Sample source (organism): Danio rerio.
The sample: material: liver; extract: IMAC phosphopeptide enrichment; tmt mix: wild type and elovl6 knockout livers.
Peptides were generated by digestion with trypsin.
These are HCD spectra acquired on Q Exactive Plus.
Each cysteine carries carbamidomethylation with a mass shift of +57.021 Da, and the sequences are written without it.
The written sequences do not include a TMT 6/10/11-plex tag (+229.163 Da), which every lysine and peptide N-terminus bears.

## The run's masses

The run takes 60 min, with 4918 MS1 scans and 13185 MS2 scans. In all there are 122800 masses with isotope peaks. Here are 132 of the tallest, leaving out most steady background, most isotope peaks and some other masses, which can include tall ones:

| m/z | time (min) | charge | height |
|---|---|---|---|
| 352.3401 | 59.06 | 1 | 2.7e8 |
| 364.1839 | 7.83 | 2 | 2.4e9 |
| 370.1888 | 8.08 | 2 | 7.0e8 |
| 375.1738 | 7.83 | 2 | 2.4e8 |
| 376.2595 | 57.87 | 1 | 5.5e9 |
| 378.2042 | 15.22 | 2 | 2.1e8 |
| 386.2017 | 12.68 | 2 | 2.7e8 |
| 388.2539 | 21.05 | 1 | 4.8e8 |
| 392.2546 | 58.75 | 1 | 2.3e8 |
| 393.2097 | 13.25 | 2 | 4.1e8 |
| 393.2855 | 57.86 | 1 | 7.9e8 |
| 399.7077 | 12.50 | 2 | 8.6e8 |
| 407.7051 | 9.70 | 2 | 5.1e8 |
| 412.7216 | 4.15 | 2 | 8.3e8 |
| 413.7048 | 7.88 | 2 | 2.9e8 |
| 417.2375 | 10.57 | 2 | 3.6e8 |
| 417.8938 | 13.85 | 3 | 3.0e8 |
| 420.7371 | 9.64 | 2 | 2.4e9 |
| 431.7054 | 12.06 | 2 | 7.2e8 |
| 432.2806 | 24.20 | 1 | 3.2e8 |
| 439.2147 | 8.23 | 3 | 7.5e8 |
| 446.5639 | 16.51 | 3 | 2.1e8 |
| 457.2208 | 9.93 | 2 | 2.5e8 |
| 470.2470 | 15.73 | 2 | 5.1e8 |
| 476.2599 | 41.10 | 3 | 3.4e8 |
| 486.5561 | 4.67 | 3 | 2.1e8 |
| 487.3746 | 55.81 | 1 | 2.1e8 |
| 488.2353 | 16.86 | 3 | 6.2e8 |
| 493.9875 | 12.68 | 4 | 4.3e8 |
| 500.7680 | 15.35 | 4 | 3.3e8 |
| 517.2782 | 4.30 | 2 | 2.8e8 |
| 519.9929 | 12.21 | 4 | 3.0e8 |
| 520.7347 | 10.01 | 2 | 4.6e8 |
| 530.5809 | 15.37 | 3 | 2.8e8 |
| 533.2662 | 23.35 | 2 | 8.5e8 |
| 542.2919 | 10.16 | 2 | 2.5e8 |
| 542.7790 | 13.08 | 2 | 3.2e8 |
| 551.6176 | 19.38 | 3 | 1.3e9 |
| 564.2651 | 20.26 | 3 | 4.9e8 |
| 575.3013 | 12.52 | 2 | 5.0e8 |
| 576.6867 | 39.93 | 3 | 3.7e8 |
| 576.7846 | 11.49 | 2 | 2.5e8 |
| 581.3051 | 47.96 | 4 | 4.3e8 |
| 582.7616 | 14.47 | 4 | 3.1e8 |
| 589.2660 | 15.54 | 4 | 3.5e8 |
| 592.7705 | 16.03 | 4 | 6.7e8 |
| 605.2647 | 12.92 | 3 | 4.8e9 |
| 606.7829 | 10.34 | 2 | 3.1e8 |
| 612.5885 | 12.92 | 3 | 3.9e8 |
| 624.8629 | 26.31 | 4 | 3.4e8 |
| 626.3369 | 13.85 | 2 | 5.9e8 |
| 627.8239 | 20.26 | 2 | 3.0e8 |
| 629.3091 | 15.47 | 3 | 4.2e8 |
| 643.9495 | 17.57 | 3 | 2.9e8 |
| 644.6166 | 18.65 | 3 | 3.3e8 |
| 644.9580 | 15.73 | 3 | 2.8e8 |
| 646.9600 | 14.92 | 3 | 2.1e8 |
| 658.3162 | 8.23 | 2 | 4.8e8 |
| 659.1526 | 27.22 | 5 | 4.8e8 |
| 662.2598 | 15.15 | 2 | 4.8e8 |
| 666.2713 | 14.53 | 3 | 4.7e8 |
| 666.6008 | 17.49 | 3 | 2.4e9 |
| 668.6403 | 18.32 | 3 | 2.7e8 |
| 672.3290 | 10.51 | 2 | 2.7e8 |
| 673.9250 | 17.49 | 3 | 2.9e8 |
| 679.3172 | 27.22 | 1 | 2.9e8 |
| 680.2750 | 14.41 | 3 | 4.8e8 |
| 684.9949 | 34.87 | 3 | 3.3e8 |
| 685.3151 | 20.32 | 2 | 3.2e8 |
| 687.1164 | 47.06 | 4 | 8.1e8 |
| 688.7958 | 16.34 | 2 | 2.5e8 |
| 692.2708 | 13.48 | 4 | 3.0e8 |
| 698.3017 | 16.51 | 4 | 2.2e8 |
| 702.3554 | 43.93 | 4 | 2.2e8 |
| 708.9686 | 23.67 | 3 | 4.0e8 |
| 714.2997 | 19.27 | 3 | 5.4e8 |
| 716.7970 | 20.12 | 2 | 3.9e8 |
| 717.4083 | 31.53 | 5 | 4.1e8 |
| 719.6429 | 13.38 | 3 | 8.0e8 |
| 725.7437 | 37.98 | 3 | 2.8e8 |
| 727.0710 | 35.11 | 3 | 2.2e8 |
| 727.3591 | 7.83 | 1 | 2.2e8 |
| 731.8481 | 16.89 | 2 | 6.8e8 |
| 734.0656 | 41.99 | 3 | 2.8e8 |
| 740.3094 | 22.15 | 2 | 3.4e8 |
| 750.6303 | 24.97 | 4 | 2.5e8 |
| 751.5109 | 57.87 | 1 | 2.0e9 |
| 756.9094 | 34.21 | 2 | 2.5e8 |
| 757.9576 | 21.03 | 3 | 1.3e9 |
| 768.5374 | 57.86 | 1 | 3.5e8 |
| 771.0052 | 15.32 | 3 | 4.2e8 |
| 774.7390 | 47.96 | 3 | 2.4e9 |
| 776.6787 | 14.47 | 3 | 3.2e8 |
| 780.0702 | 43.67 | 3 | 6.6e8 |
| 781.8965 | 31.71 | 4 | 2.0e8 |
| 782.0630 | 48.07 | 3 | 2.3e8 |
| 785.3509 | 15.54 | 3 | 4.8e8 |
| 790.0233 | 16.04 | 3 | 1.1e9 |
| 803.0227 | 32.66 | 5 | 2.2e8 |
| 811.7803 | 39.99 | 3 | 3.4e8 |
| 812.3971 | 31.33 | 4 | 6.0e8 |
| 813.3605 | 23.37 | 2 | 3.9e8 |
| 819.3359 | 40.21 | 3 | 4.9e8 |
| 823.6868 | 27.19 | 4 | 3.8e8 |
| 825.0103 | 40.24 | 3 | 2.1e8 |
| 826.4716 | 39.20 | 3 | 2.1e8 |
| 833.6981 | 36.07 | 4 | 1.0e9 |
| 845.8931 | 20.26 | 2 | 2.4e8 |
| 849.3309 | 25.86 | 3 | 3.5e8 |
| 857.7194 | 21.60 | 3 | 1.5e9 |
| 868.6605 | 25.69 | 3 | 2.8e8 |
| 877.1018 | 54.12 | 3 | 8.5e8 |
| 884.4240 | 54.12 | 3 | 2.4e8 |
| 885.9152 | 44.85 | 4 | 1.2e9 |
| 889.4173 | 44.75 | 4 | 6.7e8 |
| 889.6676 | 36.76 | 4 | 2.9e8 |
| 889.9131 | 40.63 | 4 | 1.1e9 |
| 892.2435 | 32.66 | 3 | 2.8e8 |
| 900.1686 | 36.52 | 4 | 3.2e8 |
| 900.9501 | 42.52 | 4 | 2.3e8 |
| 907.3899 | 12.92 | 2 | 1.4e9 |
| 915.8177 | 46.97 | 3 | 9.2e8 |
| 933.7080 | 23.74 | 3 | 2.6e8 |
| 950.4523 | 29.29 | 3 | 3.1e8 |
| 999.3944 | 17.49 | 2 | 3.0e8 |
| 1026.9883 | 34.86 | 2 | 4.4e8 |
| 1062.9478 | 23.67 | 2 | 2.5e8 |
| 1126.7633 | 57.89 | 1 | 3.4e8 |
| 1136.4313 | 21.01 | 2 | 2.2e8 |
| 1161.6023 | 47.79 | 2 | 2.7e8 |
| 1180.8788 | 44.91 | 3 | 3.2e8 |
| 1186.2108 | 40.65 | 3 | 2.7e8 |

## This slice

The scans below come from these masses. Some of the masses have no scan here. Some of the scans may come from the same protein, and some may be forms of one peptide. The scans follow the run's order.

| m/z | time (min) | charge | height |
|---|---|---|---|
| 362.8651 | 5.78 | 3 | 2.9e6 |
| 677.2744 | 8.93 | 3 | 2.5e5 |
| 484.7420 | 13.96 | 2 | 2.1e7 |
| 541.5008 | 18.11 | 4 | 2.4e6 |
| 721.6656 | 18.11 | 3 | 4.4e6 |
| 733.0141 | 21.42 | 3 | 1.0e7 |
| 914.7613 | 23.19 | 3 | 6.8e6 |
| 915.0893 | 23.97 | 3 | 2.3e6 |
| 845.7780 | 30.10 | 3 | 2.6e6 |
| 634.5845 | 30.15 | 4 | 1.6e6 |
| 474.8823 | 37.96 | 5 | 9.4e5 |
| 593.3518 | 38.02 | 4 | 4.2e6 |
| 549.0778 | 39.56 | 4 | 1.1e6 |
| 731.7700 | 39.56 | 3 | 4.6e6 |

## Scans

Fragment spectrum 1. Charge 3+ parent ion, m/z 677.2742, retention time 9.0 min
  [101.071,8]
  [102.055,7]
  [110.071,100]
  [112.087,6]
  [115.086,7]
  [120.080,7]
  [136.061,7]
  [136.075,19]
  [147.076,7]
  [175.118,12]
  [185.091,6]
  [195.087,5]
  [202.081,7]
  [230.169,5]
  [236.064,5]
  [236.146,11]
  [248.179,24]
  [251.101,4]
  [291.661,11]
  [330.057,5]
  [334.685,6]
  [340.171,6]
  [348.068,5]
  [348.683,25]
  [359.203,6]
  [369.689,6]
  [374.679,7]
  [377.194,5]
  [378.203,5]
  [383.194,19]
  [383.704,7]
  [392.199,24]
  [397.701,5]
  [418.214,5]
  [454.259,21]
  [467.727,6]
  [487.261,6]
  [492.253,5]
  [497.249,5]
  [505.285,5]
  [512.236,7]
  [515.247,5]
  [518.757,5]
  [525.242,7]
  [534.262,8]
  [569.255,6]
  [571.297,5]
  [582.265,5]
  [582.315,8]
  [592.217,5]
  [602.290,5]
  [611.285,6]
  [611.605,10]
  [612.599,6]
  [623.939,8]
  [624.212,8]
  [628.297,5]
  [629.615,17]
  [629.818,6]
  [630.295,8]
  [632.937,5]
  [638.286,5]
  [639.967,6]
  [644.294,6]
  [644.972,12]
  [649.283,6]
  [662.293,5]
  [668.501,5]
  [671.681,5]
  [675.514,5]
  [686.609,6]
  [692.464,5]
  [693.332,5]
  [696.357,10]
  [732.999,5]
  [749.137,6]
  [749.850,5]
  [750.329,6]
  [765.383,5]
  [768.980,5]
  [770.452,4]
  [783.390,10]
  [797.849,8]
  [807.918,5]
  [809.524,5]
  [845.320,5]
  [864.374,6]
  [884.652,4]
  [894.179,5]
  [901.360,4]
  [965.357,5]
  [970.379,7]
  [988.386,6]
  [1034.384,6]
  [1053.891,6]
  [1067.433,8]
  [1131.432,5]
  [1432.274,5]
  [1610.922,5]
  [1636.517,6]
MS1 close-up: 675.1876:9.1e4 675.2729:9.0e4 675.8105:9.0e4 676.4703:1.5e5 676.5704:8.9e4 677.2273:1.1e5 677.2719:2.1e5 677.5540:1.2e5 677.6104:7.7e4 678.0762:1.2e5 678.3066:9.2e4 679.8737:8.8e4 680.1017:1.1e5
Assigned peaks: 175.118 (y1 +R), 624.212 (y10^2), 454.259 (b2 +SH), 582.315 (b3 +Q), 291.661 (b3^2), 696.357 (b4 +N), 348.683 (b4^2), 783.390 (b5 +S), 392.199 (b5^2), 359.203 (y3-CH4SO), 487.261 (y4-CH4SO), 602.290 (y5-CH4SO), 965.357 (y8-H3PO4), 592.217 (y10-CH4SO^2), 340.171 (b4-NH3^2), 765.383 (b5-H2O), 383.194 (b5-H2O^2), 518.757 (b8-H3PO4^2), 101.071 (Imm-Q), 110.071 (Imm-H), 112.087 (Imm-R-NH3), 230.169 (tag ion)
Best match: SHQNSPSS[+79.9663]DDDQTM[+15.9949]R
Est. probability: 70%
Lower-ranked matches: SHQNSPSSDDDQT[+79.9663]M[+15.9949]R (prob. 20%); SHQNSPS[+79.9663]SDDDQTM[+15.9949]R (prob. 10%)
The site of the modification is ambiguous.
Protein: Mediator of RNA polymerase II transcription subunit 1 (med1, A0A8M9PXG2)

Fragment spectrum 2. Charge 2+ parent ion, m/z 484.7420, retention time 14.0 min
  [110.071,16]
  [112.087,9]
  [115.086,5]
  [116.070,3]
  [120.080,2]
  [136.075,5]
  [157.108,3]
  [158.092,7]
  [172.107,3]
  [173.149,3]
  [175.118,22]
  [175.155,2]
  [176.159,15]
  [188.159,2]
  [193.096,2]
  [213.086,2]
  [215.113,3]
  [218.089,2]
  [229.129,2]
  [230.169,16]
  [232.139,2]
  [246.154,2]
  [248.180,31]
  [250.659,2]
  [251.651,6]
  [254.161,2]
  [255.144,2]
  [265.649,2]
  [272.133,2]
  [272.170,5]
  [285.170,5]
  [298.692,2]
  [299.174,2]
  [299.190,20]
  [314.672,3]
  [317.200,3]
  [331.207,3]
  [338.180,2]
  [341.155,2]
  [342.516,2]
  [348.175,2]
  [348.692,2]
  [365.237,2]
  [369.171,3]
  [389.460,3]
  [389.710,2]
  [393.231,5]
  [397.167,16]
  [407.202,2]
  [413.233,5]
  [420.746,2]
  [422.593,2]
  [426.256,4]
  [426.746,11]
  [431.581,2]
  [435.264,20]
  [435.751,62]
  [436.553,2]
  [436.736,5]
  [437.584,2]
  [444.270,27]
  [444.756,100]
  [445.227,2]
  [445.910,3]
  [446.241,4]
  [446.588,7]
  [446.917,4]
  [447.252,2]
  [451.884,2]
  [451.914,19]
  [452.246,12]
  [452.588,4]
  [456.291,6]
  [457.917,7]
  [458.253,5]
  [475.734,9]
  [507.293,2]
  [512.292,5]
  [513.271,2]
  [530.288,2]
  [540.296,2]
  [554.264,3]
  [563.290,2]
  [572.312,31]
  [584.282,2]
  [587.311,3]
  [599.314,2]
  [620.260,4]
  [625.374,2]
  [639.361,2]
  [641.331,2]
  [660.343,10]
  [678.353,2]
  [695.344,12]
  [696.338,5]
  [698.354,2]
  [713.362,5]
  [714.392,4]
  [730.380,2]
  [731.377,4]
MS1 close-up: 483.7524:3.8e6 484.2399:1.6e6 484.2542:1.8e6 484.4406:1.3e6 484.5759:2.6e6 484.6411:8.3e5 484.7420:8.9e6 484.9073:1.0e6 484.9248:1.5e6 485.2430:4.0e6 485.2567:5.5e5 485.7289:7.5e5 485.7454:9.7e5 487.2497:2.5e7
Assigned peaks: 175.118 (y1 +R), 232.139 (y2 +G), 331.207 (y3 +V), 572.312 (y6 +PGS), 397.167 (b1 +S[+79.9663]), 157.108 (y1-H2O), 158.092 (y1-NH3), 215.113 (y2-NH3), 229.129 (y5-H2O^2), 540.296 (b4-H3PO4), 620.260 (b4-H2O), 639.361 (b5-H3PO4), 369.171 (a1), 435.751 (prec-H3PO4^2), 475.734 (prec-H2O^2), 112.087 (Imm-R-NH3), 230.169 (tag ion)
Best match: S[+79.9663]PGSVGR
Est. probability: 98%
Protein: Mediator of RNA polymerase II transcription subunit 1 (med1, A0A8M9PXG2)

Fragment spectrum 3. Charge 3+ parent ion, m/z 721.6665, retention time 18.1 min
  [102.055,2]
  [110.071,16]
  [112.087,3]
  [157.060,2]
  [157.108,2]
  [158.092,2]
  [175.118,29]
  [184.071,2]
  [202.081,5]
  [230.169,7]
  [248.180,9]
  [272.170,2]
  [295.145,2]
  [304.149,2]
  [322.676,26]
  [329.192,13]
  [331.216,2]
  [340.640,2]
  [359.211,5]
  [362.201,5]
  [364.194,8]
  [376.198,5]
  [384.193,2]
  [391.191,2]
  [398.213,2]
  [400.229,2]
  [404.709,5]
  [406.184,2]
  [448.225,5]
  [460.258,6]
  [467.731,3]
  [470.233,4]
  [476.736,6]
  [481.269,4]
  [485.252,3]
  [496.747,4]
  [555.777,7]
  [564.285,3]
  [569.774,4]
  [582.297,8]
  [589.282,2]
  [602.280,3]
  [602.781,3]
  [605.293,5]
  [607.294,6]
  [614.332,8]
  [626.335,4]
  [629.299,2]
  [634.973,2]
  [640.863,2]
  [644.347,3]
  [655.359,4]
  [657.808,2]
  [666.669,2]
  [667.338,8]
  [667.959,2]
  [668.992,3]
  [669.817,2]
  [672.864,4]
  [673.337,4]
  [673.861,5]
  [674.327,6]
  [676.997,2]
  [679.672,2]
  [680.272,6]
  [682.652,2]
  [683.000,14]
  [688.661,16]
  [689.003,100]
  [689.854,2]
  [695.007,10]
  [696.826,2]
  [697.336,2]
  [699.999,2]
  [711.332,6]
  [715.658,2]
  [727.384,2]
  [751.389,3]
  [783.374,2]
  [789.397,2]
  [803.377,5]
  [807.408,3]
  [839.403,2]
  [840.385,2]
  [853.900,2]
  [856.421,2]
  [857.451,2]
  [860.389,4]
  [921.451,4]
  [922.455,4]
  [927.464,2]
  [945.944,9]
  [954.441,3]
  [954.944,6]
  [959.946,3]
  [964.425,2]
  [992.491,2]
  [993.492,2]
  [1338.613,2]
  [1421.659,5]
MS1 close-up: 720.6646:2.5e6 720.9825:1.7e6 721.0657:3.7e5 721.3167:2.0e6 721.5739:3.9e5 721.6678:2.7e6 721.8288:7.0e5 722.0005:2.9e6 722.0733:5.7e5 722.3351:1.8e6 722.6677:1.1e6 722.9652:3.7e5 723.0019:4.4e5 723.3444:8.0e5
Assigned peaks: 175.118 (y1 +R), 391.191 (y3 +TD), 644.347 (y5 +PR), 322.676 (y5^2), 359.211 (b1 +E), 460.258 (b2 +T), 614.332 (b4 +PG), 751.389 (b5 +H), 376.198 (b5^2), 404.709 (b6^2 +G), 448.225 (b7^2 +S), 476.736 (b8^2 +G), 569.774 (b9^2 +W), 605.293 (b10^2 +A), 1338.613 (b11 +E), 669.817 (b11^2), 157.108 (y1-H2O), 158.092 (y1-NH3), 626.335 (y5-H2O), 727.384 (y6-H3PO4), 364.194 (y6-H3PO4^2), 856.421 (y7-H3PO4), 927.464 (y8-H3PO4), 629.299 (y11-H3PO4^2), 657.808 (y12-H3PO4^2), 803.377 (y15-H3PO4^2), 853.900 (y16-H3PO4^2), 467.731 (b8-H2O^2), 1421.659 (b12-H3PO4), 711.332 (b12-H3PO4^2), 945.944 (b16-H3PO4^2), 331.216 (a1), 689.003 (prec-H3PO4^3), 715.658 (prec-H2O^3), 184.071 (int(GSG-H2O)), 202.081 (int(GSG)), 470.233 (int(PRTD)), 102.055 (Imm-E), 110.071 (Imm-H), 112.087 (Imm-R-NH3), 230.169 (tag ion)
Best match: ETPGHGSGWAET[+79.9663]PRTDR
Est. probability: 99%
Protein: Splicing factor 3B subunit 1 (sf3b1, F1QQZ1)

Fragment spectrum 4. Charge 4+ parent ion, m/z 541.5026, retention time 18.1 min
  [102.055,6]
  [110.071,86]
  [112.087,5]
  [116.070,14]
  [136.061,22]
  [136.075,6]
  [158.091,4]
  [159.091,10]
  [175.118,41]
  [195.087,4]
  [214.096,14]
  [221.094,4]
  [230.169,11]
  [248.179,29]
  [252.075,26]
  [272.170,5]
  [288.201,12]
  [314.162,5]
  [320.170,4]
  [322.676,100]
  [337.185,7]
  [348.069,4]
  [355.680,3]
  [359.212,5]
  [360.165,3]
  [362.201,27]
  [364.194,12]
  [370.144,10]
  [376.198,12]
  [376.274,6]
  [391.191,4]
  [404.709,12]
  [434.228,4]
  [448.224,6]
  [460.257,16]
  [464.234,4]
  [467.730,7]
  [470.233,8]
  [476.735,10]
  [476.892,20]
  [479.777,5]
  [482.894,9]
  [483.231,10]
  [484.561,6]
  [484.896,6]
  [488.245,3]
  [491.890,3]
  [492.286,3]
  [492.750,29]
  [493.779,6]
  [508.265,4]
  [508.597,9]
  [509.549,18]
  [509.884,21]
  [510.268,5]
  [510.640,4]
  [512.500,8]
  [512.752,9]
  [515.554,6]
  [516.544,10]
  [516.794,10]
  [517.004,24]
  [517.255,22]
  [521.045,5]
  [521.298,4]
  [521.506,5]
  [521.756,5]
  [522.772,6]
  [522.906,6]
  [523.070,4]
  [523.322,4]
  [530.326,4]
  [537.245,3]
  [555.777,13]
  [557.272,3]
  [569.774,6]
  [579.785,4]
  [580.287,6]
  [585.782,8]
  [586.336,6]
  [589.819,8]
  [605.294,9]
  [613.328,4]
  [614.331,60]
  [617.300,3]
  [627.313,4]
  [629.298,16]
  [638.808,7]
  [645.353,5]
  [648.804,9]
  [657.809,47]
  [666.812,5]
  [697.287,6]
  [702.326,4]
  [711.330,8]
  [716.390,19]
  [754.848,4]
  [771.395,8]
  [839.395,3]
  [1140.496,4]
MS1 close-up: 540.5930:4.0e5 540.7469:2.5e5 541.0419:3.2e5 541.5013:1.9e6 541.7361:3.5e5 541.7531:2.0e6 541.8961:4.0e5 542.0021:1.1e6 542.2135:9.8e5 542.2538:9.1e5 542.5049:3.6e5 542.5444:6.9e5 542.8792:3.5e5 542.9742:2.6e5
Same neutral mass as scan 3, at another charge and at about the same time. Recurring here: that scan's b6^2, b7^2, b8^2, b9^2, b10^2, y1, y3 and y5^2.
Assigned peaks: 175.118 (y1 +R), 391.191 (y3 +TD), 322.676 (y5^2 +PR), 359.212 (b1 +E), 460.257 (b2 +T), 614.331 (b4 +PG), 376.198 (b5^2 +H), 404.709 (b6^2 +G), 448.224 (b7^2 +S), 476.735 (b8^2 +G), 569.774 (b9^2 +W), 605.294 (b10^2 +A), 158.091 (y1-NH3), 627.313 (y5-NH3), 314.162 (y5-NH3^2), 364.194 (y6-H3PO4^2), 464.234 (y8-H3PO4^2), 557.272 (y9-H3PO4^2), 585.782 (y10-H3PO4^2), 629.298 (y11-H3PO4^2), 657.809 (y12-H3PO4^2), 754.848 (y14-H3PO4^2), 467.730 (b8-H2O^2), 711.330 (b12-H3PO4^2), 586.336 (a4), 517.004 (prec-H3PO4^4), 537.245 (prec-NH3^4), 195.087 (int(GH)), 470.233 (int(PRTD)), 102.055 (Imm-E), 110.071 (Imm-H), 112.087 (Imm-R-NH3), 159.091 (Imm-W), 230.169 (tag ion), 517.255 (prec-H3PO4^4+i)
Best match: ETPGHGSGWAET[+79.9663]PRTDR
Est. probability: 99%
Protein: Splicing factor 3B subunit 1 (sf3b1, F1QQZ1)

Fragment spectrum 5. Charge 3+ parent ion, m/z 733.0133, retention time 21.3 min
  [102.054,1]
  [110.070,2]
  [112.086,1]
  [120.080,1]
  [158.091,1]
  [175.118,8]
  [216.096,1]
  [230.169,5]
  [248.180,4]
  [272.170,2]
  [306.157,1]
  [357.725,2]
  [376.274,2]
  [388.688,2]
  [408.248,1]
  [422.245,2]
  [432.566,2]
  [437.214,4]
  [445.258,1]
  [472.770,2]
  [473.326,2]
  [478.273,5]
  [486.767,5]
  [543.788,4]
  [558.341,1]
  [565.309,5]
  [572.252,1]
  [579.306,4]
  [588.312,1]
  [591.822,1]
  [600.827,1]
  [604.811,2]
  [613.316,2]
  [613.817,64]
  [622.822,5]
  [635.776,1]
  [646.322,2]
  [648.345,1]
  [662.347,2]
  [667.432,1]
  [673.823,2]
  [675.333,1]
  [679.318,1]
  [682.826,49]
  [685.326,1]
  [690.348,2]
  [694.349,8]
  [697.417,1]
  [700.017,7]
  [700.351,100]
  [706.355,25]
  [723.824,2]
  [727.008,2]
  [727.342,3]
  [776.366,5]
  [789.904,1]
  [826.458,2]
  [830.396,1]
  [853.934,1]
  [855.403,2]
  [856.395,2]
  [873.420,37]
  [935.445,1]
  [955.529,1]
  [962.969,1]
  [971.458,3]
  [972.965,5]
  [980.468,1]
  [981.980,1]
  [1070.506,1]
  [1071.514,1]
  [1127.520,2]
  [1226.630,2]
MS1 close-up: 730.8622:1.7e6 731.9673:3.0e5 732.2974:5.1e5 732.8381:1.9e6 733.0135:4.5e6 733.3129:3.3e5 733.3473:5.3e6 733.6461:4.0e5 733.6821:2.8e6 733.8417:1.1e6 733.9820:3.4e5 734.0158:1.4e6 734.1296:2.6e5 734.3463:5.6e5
Assigned peaks: 175.118 (y1 +R), 306.157 (y2 +M), 679.318 (y6), 776.366 (y7 +P), 388.688 (y7^2), 873.420 (y8 +P), 437.214 (y8^2), 445.258 (b2 +SQ), 558.341 (b3 +L), 357.725 (b4^2 +R), 422.245 (b5^2 +E), 486.767 (b6^2 +E), 543.788 (b8^2 +GG), 579.306 (b9^2 +A), 158.091 (y1-NH3), 855.403 (y8-H2O), 856.395 (y8-NH3), 1070.506 (y11-H3PO4), 1127.520 (y12-H3PO4), 697.417 (b4-NH3), 826.458 (b5-NH3), 1226.630 (b10-H3PO4), 613.817 (b10-H3PO4^2), 662.347 (b11-H3PO4^2), 789.904 (b14-H3PO4^2), 853.934 (b15-H3PO4^2), 962.969 (b17-H3PO4^2), 700.351 (prec-H3PO4^3), 727.008 (prec-H2O^3), 727.342 (prec-NH3^3), 216.096 (int(QS)), 102.054 (Imm-E), 112.086 (Imm-R-NH3), 230.169 (tag ion), 1071.514 (y11-H3PO4+i)
Best match: SQLREEGGAS[+79.9663]PPSAQSMR
Est. probability: 99%
Protein: Mediator of RNA polymerase II transcription subunit 1 (med1, A0A8M9PXG2)

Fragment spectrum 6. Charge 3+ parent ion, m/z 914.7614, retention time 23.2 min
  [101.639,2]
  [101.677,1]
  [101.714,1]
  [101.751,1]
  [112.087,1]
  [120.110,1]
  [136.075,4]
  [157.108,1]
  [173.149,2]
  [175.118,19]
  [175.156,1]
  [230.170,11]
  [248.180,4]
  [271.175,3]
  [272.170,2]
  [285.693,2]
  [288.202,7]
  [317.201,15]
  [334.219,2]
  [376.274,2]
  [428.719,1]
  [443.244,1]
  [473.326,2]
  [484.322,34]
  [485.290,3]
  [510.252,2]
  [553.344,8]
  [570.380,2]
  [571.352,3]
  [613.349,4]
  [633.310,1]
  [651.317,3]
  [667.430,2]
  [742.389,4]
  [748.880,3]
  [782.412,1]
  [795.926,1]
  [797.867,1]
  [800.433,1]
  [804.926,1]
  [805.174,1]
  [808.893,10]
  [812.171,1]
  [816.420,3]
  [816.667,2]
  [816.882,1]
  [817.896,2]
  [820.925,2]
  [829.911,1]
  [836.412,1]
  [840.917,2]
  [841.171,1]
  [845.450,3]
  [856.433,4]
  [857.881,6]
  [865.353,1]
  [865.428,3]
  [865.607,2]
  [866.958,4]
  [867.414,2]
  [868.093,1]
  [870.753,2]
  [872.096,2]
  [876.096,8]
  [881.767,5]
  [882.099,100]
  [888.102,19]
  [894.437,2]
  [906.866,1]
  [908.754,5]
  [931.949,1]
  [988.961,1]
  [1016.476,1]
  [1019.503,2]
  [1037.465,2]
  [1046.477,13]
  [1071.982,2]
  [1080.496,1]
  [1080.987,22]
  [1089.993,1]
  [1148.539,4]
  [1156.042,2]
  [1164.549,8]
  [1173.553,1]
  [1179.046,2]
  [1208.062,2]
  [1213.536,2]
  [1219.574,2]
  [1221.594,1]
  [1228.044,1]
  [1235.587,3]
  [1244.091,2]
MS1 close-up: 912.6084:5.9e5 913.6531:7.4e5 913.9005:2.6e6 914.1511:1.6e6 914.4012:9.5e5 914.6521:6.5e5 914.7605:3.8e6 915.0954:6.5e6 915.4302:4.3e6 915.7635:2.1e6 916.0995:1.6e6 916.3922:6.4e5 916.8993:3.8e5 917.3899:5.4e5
Assigned peaks: 175.118 (y1 +R), 288.202 (y2 +L), 484.322 (y4 +PV), 651.317 (y5 +S[+79.9663]), 797.867 (y14^2), 1213.536 (y21^2), 317.201 (b1 +S), 485.290 (b3 +PA), 613.349 (b4 +Q), 742.389 (b5 +E), 856.433 (b6 +N), 1019.503 (b7 +Y), 1148.539 (b8 +E), 1219.574 (b9 +A), 931.949 (b15^2), 988.961 (b16^2 +N), 1046.477 (b17^2 +D), 1228.044 (b20^2 +S[+79.9663]PV), 157.108 (y1-H2O), 271.175 (y2-NH3), 553.344 (y5-H3PO4), 633.310 (y5-H2O), 782.412 (y7-H3PO4), 748.880 (y14-H3PO4^2), 1016.476 (y18-H3PO4^2), 1080.496 (y19-H3PO4^2), 1164.549 (y21-H3PO4^2), 1037.465 (b17-H2O^2), 1080.987 (b18-H3PO4^2), 1179.046 (b20-H3PO4^2), 1235.587 (b21-H3PO4^2), 882.099 (prec-H3PO4^3), 908.754 (prec-H2O^3), 112.087 (Imm-R-NH3), 136.075 (Imm-Y), 230.170 (tag ion)
Best match: SPAQENYEASQSANRNDS[+79.9663]PVLR
Est. probability: 99%
Protein: Par-3 family cell polarity regulator beta a isoform X1 (pard3ba, A0A8M6YYR6)

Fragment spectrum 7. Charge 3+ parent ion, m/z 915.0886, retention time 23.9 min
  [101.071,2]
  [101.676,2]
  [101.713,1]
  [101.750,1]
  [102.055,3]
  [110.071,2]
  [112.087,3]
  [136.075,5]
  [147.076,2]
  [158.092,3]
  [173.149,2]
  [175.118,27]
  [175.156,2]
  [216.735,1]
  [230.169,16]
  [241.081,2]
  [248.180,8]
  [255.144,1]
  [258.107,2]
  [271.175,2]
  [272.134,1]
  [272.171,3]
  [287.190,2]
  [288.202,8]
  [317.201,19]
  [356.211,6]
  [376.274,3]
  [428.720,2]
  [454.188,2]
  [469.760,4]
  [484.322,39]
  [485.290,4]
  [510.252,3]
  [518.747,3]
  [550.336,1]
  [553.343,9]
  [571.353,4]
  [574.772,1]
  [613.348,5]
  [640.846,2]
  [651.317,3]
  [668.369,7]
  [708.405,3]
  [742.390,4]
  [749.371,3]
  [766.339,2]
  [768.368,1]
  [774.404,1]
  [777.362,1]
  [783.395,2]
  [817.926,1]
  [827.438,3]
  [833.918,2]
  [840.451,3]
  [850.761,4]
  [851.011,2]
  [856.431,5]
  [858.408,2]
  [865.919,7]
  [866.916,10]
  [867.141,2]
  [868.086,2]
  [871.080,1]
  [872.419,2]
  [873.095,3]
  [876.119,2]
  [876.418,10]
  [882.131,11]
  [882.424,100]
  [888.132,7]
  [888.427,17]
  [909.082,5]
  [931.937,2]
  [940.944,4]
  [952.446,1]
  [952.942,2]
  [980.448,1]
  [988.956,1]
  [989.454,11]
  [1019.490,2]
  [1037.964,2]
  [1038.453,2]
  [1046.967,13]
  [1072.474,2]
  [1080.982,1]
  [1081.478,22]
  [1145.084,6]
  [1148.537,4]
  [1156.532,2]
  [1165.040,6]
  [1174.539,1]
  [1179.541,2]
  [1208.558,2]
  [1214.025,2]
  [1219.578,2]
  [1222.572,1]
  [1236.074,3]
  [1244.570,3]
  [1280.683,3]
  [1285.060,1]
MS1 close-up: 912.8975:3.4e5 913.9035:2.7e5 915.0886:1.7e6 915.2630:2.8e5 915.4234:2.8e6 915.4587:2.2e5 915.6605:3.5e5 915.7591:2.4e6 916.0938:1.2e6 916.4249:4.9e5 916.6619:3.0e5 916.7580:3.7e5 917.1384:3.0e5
Compared with scan 6, the neutral mass is about 0.98 Da heavier. Recurring here: scan 6's b7, b8, b9, b15^2, y1, y2, y4 and y5. Moved by the same mass, divided by the ion's charge: scan 6's b16^2 to 989.454, b17^2 to 1046.967, y21^2 to 1214.025.
Assigned peaks: 175.118 (y1 +R), 288.202 (y2 +L), 484.322 (y4 +PV), 651.317 (y5 +S[+79.9663]), 766.339 (y6 +D), 1214.025 (y21^2), 317.201 (b1 +S), 485.290 (b3 +PA), 613.348 (b4 +Q), 742.390 (b5 +E), 856.431 (b6 +N), 1019.490 (b7 +Y), 1148.537 (b8 +E), 1219.578 (b9 +A), 931.937 (b15^2), 989.454 (b16^2 +N[+0.9840]), 1046.967 (b17^2 +D), 1285.060 (b21^2), 158.092 (y1-NH3), 271.175 (y2-NH3), 553.343 (y5-H3PO4), 668.369 (y6-H3PO4), 783.395 (y7-H3PO4), 749.371 (y14-H3PO4^2), 952.446 (y17-H3PO4^2), 1165.040 (y21-H3PO4^2), 980.448 (b16-H2O^2), 1037.964 (b17-H2O^2), 1038.453 (b17-NH3^2), 1081.478 (b18-H3PO4^2), 1179.541 (b20-H3PO4^2), 1236.074 (b21-H3PO4^2), 882.424 (prec-H3PO4^3), 909.082 (prec-H2O^3), 258.107 (int(QE)), 272.134 (int(RN[+0.9840])), 101.071 (Imm-Q), 102.055 (Imm-E), 112.087 (Imm-R-NH3), 136.075 (Imm-Y), 230.169 (tag ion), 952.942 (y17-H3PO4^2+i)
Best match: SPAQENYEASQSANRN[+0.9840]DS[+79.9663]PVLR
Est. probability: 65%
Lower-ranked matches: SPAQENYEASQSAN[+0.9840]RNDS[+79.9663]PVLR (prob. 20%)
Protein: Par-3 family cell polarity regulator beta a isoform X1 (pard3ba, A0A8M6YYR6)

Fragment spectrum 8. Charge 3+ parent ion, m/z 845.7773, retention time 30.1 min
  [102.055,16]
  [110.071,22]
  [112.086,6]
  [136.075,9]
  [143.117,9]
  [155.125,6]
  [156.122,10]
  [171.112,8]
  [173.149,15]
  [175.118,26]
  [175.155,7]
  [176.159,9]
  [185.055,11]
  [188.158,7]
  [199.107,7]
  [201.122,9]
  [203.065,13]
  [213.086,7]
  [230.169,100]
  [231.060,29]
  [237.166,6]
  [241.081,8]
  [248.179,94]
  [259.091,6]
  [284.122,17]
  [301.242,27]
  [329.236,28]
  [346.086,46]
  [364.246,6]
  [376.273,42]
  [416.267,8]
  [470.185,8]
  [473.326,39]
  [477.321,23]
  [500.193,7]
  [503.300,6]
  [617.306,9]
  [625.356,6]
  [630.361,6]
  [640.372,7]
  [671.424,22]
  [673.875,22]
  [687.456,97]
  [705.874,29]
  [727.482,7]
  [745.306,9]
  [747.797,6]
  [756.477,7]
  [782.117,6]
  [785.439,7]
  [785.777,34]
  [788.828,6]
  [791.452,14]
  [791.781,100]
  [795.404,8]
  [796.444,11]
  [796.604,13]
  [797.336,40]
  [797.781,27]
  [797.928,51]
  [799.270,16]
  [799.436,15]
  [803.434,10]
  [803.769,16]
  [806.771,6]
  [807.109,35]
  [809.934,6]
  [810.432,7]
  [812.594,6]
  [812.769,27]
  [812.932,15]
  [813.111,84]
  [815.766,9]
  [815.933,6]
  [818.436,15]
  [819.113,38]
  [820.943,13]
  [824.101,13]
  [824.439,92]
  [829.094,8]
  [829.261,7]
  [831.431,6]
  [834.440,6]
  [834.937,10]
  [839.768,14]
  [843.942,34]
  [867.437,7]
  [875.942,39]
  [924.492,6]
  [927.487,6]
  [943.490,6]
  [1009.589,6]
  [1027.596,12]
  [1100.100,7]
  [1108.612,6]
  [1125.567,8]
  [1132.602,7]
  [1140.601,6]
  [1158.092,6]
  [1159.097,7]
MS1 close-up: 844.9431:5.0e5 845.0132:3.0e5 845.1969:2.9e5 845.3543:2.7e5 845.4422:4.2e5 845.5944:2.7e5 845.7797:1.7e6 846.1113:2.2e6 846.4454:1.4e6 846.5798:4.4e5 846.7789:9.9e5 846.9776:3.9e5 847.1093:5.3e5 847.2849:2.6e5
Assigned peaks: 376.273 (y1 +K), 477.321 (y2 +T), 687.456 (y4 +PI), 1125.567 (y8), 820.943 (y11^2 +TGK), 943.490 (y14^2 +GMG), 329.236 (b1 +V), 416.267 (b2 +S), 503.300 (b3 +S), 705.874 (b10^2), 756.477 (y5-H3PO4), 1027.596 (y8-H3PO4), 875.942 (b14-H3PO4^2), 301.242 (a1), 813.111 (prec-H3PO4^3), 824.439 (prec-CH4SO^3), 839.768 (prec-H2O^3), 230.169 (tag ion)
Best match: VSSM[+15.9949]GMGTGKPSSS[+79.9663]PITK
Est. probability: 90%
Lower-ranked matches: VSSM[+15.9949]GMGTGKPSS[+79.9663]SPITK (prob. 5%)
The site of the modification is ambiguous.
Protein: Mediator of RNA polymerase II transcription subunit 1 (med1, A0A8M9PXG2)

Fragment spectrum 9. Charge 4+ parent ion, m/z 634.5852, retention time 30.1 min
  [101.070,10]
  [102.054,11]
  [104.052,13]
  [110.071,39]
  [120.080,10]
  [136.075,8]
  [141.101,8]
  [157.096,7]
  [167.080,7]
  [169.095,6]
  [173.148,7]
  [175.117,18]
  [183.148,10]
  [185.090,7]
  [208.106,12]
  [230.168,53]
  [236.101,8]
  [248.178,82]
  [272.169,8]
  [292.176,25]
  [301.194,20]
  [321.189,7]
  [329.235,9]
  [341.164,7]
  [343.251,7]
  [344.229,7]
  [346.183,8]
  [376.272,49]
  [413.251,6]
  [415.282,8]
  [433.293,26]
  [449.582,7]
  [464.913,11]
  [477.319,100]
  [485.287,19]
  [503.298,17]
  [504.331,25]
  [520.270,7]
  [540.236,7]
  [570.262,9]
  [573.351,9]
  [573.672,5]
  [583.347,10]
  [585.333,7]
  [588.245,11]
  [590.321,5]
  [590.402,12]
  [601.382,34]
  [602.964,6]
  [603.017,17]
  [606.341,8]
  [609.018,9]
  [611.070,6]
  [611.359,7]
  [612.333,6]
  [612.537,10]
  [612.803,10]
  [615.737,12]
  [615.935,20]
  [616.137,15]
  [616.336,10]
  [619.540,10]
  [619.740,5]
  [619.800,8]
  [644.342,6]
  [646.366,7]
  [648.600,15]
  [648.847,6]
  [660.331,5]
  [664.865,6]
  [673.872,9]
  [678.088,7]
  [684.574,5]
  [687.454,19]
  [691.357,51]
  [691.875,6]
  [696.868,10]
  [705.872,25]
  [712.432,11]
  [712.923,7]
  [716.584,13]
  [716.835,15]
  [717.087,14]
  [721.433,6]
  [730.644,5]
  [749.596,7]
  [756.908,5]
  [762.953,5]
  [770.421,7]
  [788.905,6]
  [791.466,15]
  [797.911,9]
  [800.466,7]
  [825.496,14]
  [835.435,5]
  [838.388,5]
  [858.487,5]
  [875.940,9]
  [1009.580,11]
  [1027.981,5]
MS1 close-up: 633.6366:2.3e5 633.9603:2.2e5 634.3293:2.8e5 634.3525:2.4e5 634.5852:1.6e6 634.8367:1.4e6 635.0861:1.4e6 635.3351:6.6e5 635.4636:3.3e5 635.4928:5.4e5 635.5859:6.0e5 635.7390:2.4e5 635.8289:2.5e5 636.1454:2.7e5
Same neutral mass as scan 8, in a different charge state and at about the same time. A modification may sit on another residue here, which would move the fragments between the two sites. Shared peaks include scan 8's b1, b3, b10^2, y1, y2 and y4.
Assigned peaks: 376.272 (y1 +K), 477.319 (y2 +T), 590.402 (y3 +I), 687.454 (y4 +P), 344.229 (y4^2), 770.421 (y10^2), 329.235 (b1 +V), 503.298 (b3 +SS), 691.357 (b5 +MG), 838.388 (b6 +M[+15.9949]), 705.872 (b10^2), 797.911 (b12^2 +PS), 721.433 (y10-H3PO4^2), 800.466 (y12-H3PO4^2), 485.287 (b3-H2O), 696.868 (b10-H2O^2), 788.905 (b12-H2O^2), 875.940 (b14-H3PO4^2), 573.351 (int(GTGK)), 104.052 (Imm-M), 230.168 (tag ion)
Best match: VSSMGM[+15.9949]GTGKPSSS[+79.9663]PITK
Est. probability: 60%
Lower-ranked matches: VSSMGM[+15.9949]GTGKPS[+79.9663]SSPITK (prob. 20%); VSSMGM[+15.9949]GTGKPSS[+79.9663]SPITK (prob. 20%)
The site of the modification is ambiguous.
Protein: Mediator of RNA polymerase II transcription subunit 1 (med1, A0A8M9PXG2)

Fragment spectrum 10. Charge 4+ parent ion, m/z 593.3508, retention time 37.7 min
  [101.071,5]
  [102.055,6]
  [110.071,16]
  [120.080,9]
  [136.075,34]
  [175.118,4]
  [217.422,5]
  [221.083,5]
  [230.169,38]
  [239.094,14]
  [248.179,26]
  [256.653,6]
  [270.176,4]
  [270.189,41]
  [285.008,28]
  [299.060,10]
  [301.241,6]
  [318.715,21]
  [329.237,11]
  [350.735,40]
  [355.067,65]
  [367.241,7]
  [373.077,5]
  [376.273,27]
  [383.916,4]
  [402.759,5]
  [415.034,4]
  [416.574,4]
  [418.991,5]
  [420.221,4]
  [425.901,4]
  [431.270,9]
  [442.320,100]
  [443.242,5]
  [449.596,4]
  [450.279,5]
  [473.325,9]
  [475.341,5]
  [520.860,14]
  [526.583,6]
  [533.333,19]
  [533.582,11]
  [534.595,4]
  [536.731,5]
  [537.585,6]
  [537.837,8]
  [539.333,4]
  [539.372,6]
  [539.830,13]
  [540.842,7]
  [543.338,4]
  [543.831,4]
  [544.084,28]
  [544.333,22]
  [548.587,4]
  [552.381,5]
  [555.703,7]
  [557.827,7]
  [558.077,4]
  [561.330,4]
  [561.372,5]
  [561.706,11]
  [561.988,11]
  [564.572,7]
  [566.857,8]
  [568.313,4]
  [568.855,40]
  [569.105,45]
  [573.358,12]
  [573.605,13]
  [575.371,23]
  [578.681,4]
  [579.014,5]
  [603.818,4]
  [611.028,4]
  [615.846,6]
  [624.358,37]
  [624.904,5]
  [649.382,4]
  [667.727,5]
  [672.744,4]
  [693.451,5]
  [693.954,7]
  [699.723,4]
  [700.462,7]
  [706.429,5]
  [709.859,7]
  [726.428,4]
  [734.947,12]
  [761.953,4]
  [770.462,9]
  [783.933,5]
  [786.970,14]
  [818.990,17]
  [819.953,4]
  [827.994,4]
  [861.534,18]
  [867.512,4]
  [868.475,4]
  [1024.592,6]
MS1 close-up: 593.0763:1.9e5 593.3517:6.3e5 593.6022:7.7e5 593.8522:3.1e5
Assigned peaks: 376.273 (y1 +K), 700.462 (y4 +PAR), 350.735 (y4^2), 624.358 (y8^2), 416.574 (y8^3), 449.596 (y9^3 +V), 783.933 (y11^2 +GY), 329.237 (b1 +V), 442.320 (b2 +L), 539.372 (b3 +P), 861.534 (b7), 1024.592 (b8 +Y), 575.371 (y8-H3PO4^2), 615.846 (y8-NH3^2), 624.904 (y9-H3PO4^2), 706.429 (y10-H3PO4^2), 734.947 (y11-H3PO4^2), 770.462 (y12-H3PO4^2), 818.990 (y13-H3PO4^2), 867.512 (y14-H3PO4^2), 786.970 (b13-H3PO4^2), 301.241 (a1), 568.855 (prec-H3PO4^4), 367.241 (int(PIR)), 420.221 (int(PPPAG)), 136.075 (Imm-Y), 230.169 (tag ion), 569.105 (prec-H3PO4^4+i)
Best match: VLPPPAGYVPIRT[+79.9663]PARK
Est. probability: 99%
Protein: Splicing factor 3B subunit 1 (sf3b1, F1QQZ1)

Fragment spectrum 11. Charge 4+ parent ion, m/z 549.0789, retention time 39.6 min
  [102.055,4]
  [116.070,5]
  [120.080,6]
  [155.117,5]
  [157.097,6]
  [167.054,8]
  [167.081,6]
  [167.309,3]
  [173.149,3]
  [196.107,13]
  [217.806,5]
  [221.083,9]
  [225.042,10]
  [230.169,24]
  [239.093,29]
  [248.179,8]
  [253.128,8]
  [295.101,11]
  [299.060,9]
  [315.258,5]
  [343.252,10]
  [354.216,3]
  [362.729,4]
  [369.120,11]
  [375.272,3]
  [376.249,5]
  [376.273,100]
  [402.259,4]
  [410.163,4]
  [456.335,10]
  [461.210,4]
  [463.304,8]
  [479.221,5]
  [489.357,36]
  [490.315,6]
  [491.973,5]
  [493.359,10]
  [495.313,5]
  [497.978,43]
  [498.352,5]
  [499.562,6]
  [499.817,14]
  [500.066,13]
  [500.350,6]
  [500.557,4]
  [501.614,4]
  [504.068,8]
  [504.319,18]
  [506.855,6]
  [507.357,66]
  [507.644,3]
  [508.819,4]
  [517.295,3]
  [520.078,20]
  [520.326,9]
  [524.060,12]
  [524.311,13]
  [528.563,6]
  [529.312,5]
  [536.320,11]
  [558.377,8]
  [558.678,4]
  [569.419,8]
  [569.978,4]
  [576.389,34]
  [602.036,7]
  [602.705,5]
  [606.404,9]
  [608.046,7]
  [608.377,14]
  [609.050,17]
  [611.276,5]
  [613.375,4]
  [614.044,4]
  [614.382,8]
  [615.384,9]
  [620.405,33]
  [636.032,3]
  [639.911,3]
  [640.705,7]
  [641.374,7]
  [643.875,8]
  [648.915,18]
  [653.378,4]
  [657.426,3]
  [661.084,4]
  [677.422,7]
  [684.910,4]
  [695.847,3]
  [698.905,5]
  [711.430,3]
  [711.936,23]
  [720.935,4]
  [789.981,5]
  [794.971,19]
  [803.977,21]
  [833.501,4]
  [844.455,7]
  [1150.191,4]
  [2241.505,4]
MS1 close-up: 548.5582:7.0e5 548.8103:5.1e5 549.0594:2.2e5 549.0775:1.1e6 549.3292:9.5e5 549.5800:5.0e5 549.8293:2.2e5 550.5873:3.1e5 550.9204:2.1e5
Assigned peaks: 376.273 (y1 +K), 489.357 (y2 +I), 576.389 (y3 +S), 343.252 (b1 +I), 456.335 (b2 +I), 569.419 (b3 +I), 507.357 (b5^2 +SK), 620.405 (b7^2 +PE), 648.915 (b8^2 +G), 677.422 (b9^2 +G), 558.377 (y3-H2O), 498.352 (b5-H2O^2), 639.911 (b8-H2O^2), 711.936 (b10-H3PO4^2), 803.977 (b12-H3PO4^2), 844.455 (b12-NH3^2), 315.258 (a1), 641.374 (int(KPEG)), 102.055 (Imm-E), 230.169 (tag ion)
Best match: IIISKPEGGS[+79.9663]PSIK
Est. probability: 98%
Protein: Mediator of RNA polymerase II transcription subunit 1 (med1, A0A8M9PXG2)

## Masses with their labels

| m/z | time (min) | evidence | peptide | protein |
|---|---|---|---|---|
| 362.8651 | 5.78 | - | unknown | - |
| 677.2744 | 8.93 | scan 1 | SHQNSPSS[+79.9663]DDDQTM[+15.9949]R (site uncertain) | med1 |
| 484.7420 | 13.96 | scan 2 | S[+79.9663]PGSVGR | med1 |
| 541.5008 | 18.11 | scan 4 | ETPGHGSGWAET[+79.9663]PRTDR | sf3b1 |
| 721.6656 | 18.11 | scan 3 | ETPGHGSGWAET[+79.9663]PRTDR | sf3b1 |
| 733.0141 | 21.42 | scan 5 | SQLREEGGAS[+79.9663]PPSAQSMR | med1 |
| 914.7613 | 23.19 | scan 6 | SPAQENYEASQSANRNDS[+79.9663]PVLR | pard3ba |
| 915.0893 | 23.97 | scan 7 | SPAQENYEASQSANRN[+0.9840]DS[+79.9663]PVLR (uncertain) | pard3ba |
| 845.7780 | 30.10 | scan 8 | VSSM[+15.9949]GMGTGKPSSS[+79.9663]PITK (site uncertain) | med1 |
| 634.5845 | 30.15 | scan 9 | VSSMGM[+15.9949]GTGKPSSS[+79.9663]PITK (site uncertain) | med1 |
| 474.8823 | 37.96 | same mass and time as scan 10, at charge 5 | VLPPPAGYVPIRT[+79.9663]PARK | sf3b1 |
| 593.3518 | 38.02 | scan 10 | VLPPPAGYVPIRT[+79.9663]PARK | sf3b1 |
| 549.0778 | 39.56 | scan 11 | IIISKPEGGS[+79.9663]PSIK | med1 |
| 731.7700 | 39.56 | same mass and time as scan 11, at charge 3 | IIISKPEGGS[+79.9663]PSIK | med1 |

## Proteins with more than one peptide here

- Scans 1, 2, 5, 8, 9 and 11: 5 peptides of Mediator of RNA polymerase II transcription subunit 1 (med1, A0A8M9PXG2). These scans cover residues 373-390, 1185-1191, 1288-1305, 1564-1577 and 1647-1661 of its 1770 residues.
- Scans 3, 4 and 10: 2 peptides of Splicing factor 3B subunit 1 (sf3b1, F1QQZ1). These scans cover residues 313-329 and 425-441 of its 1315 residues.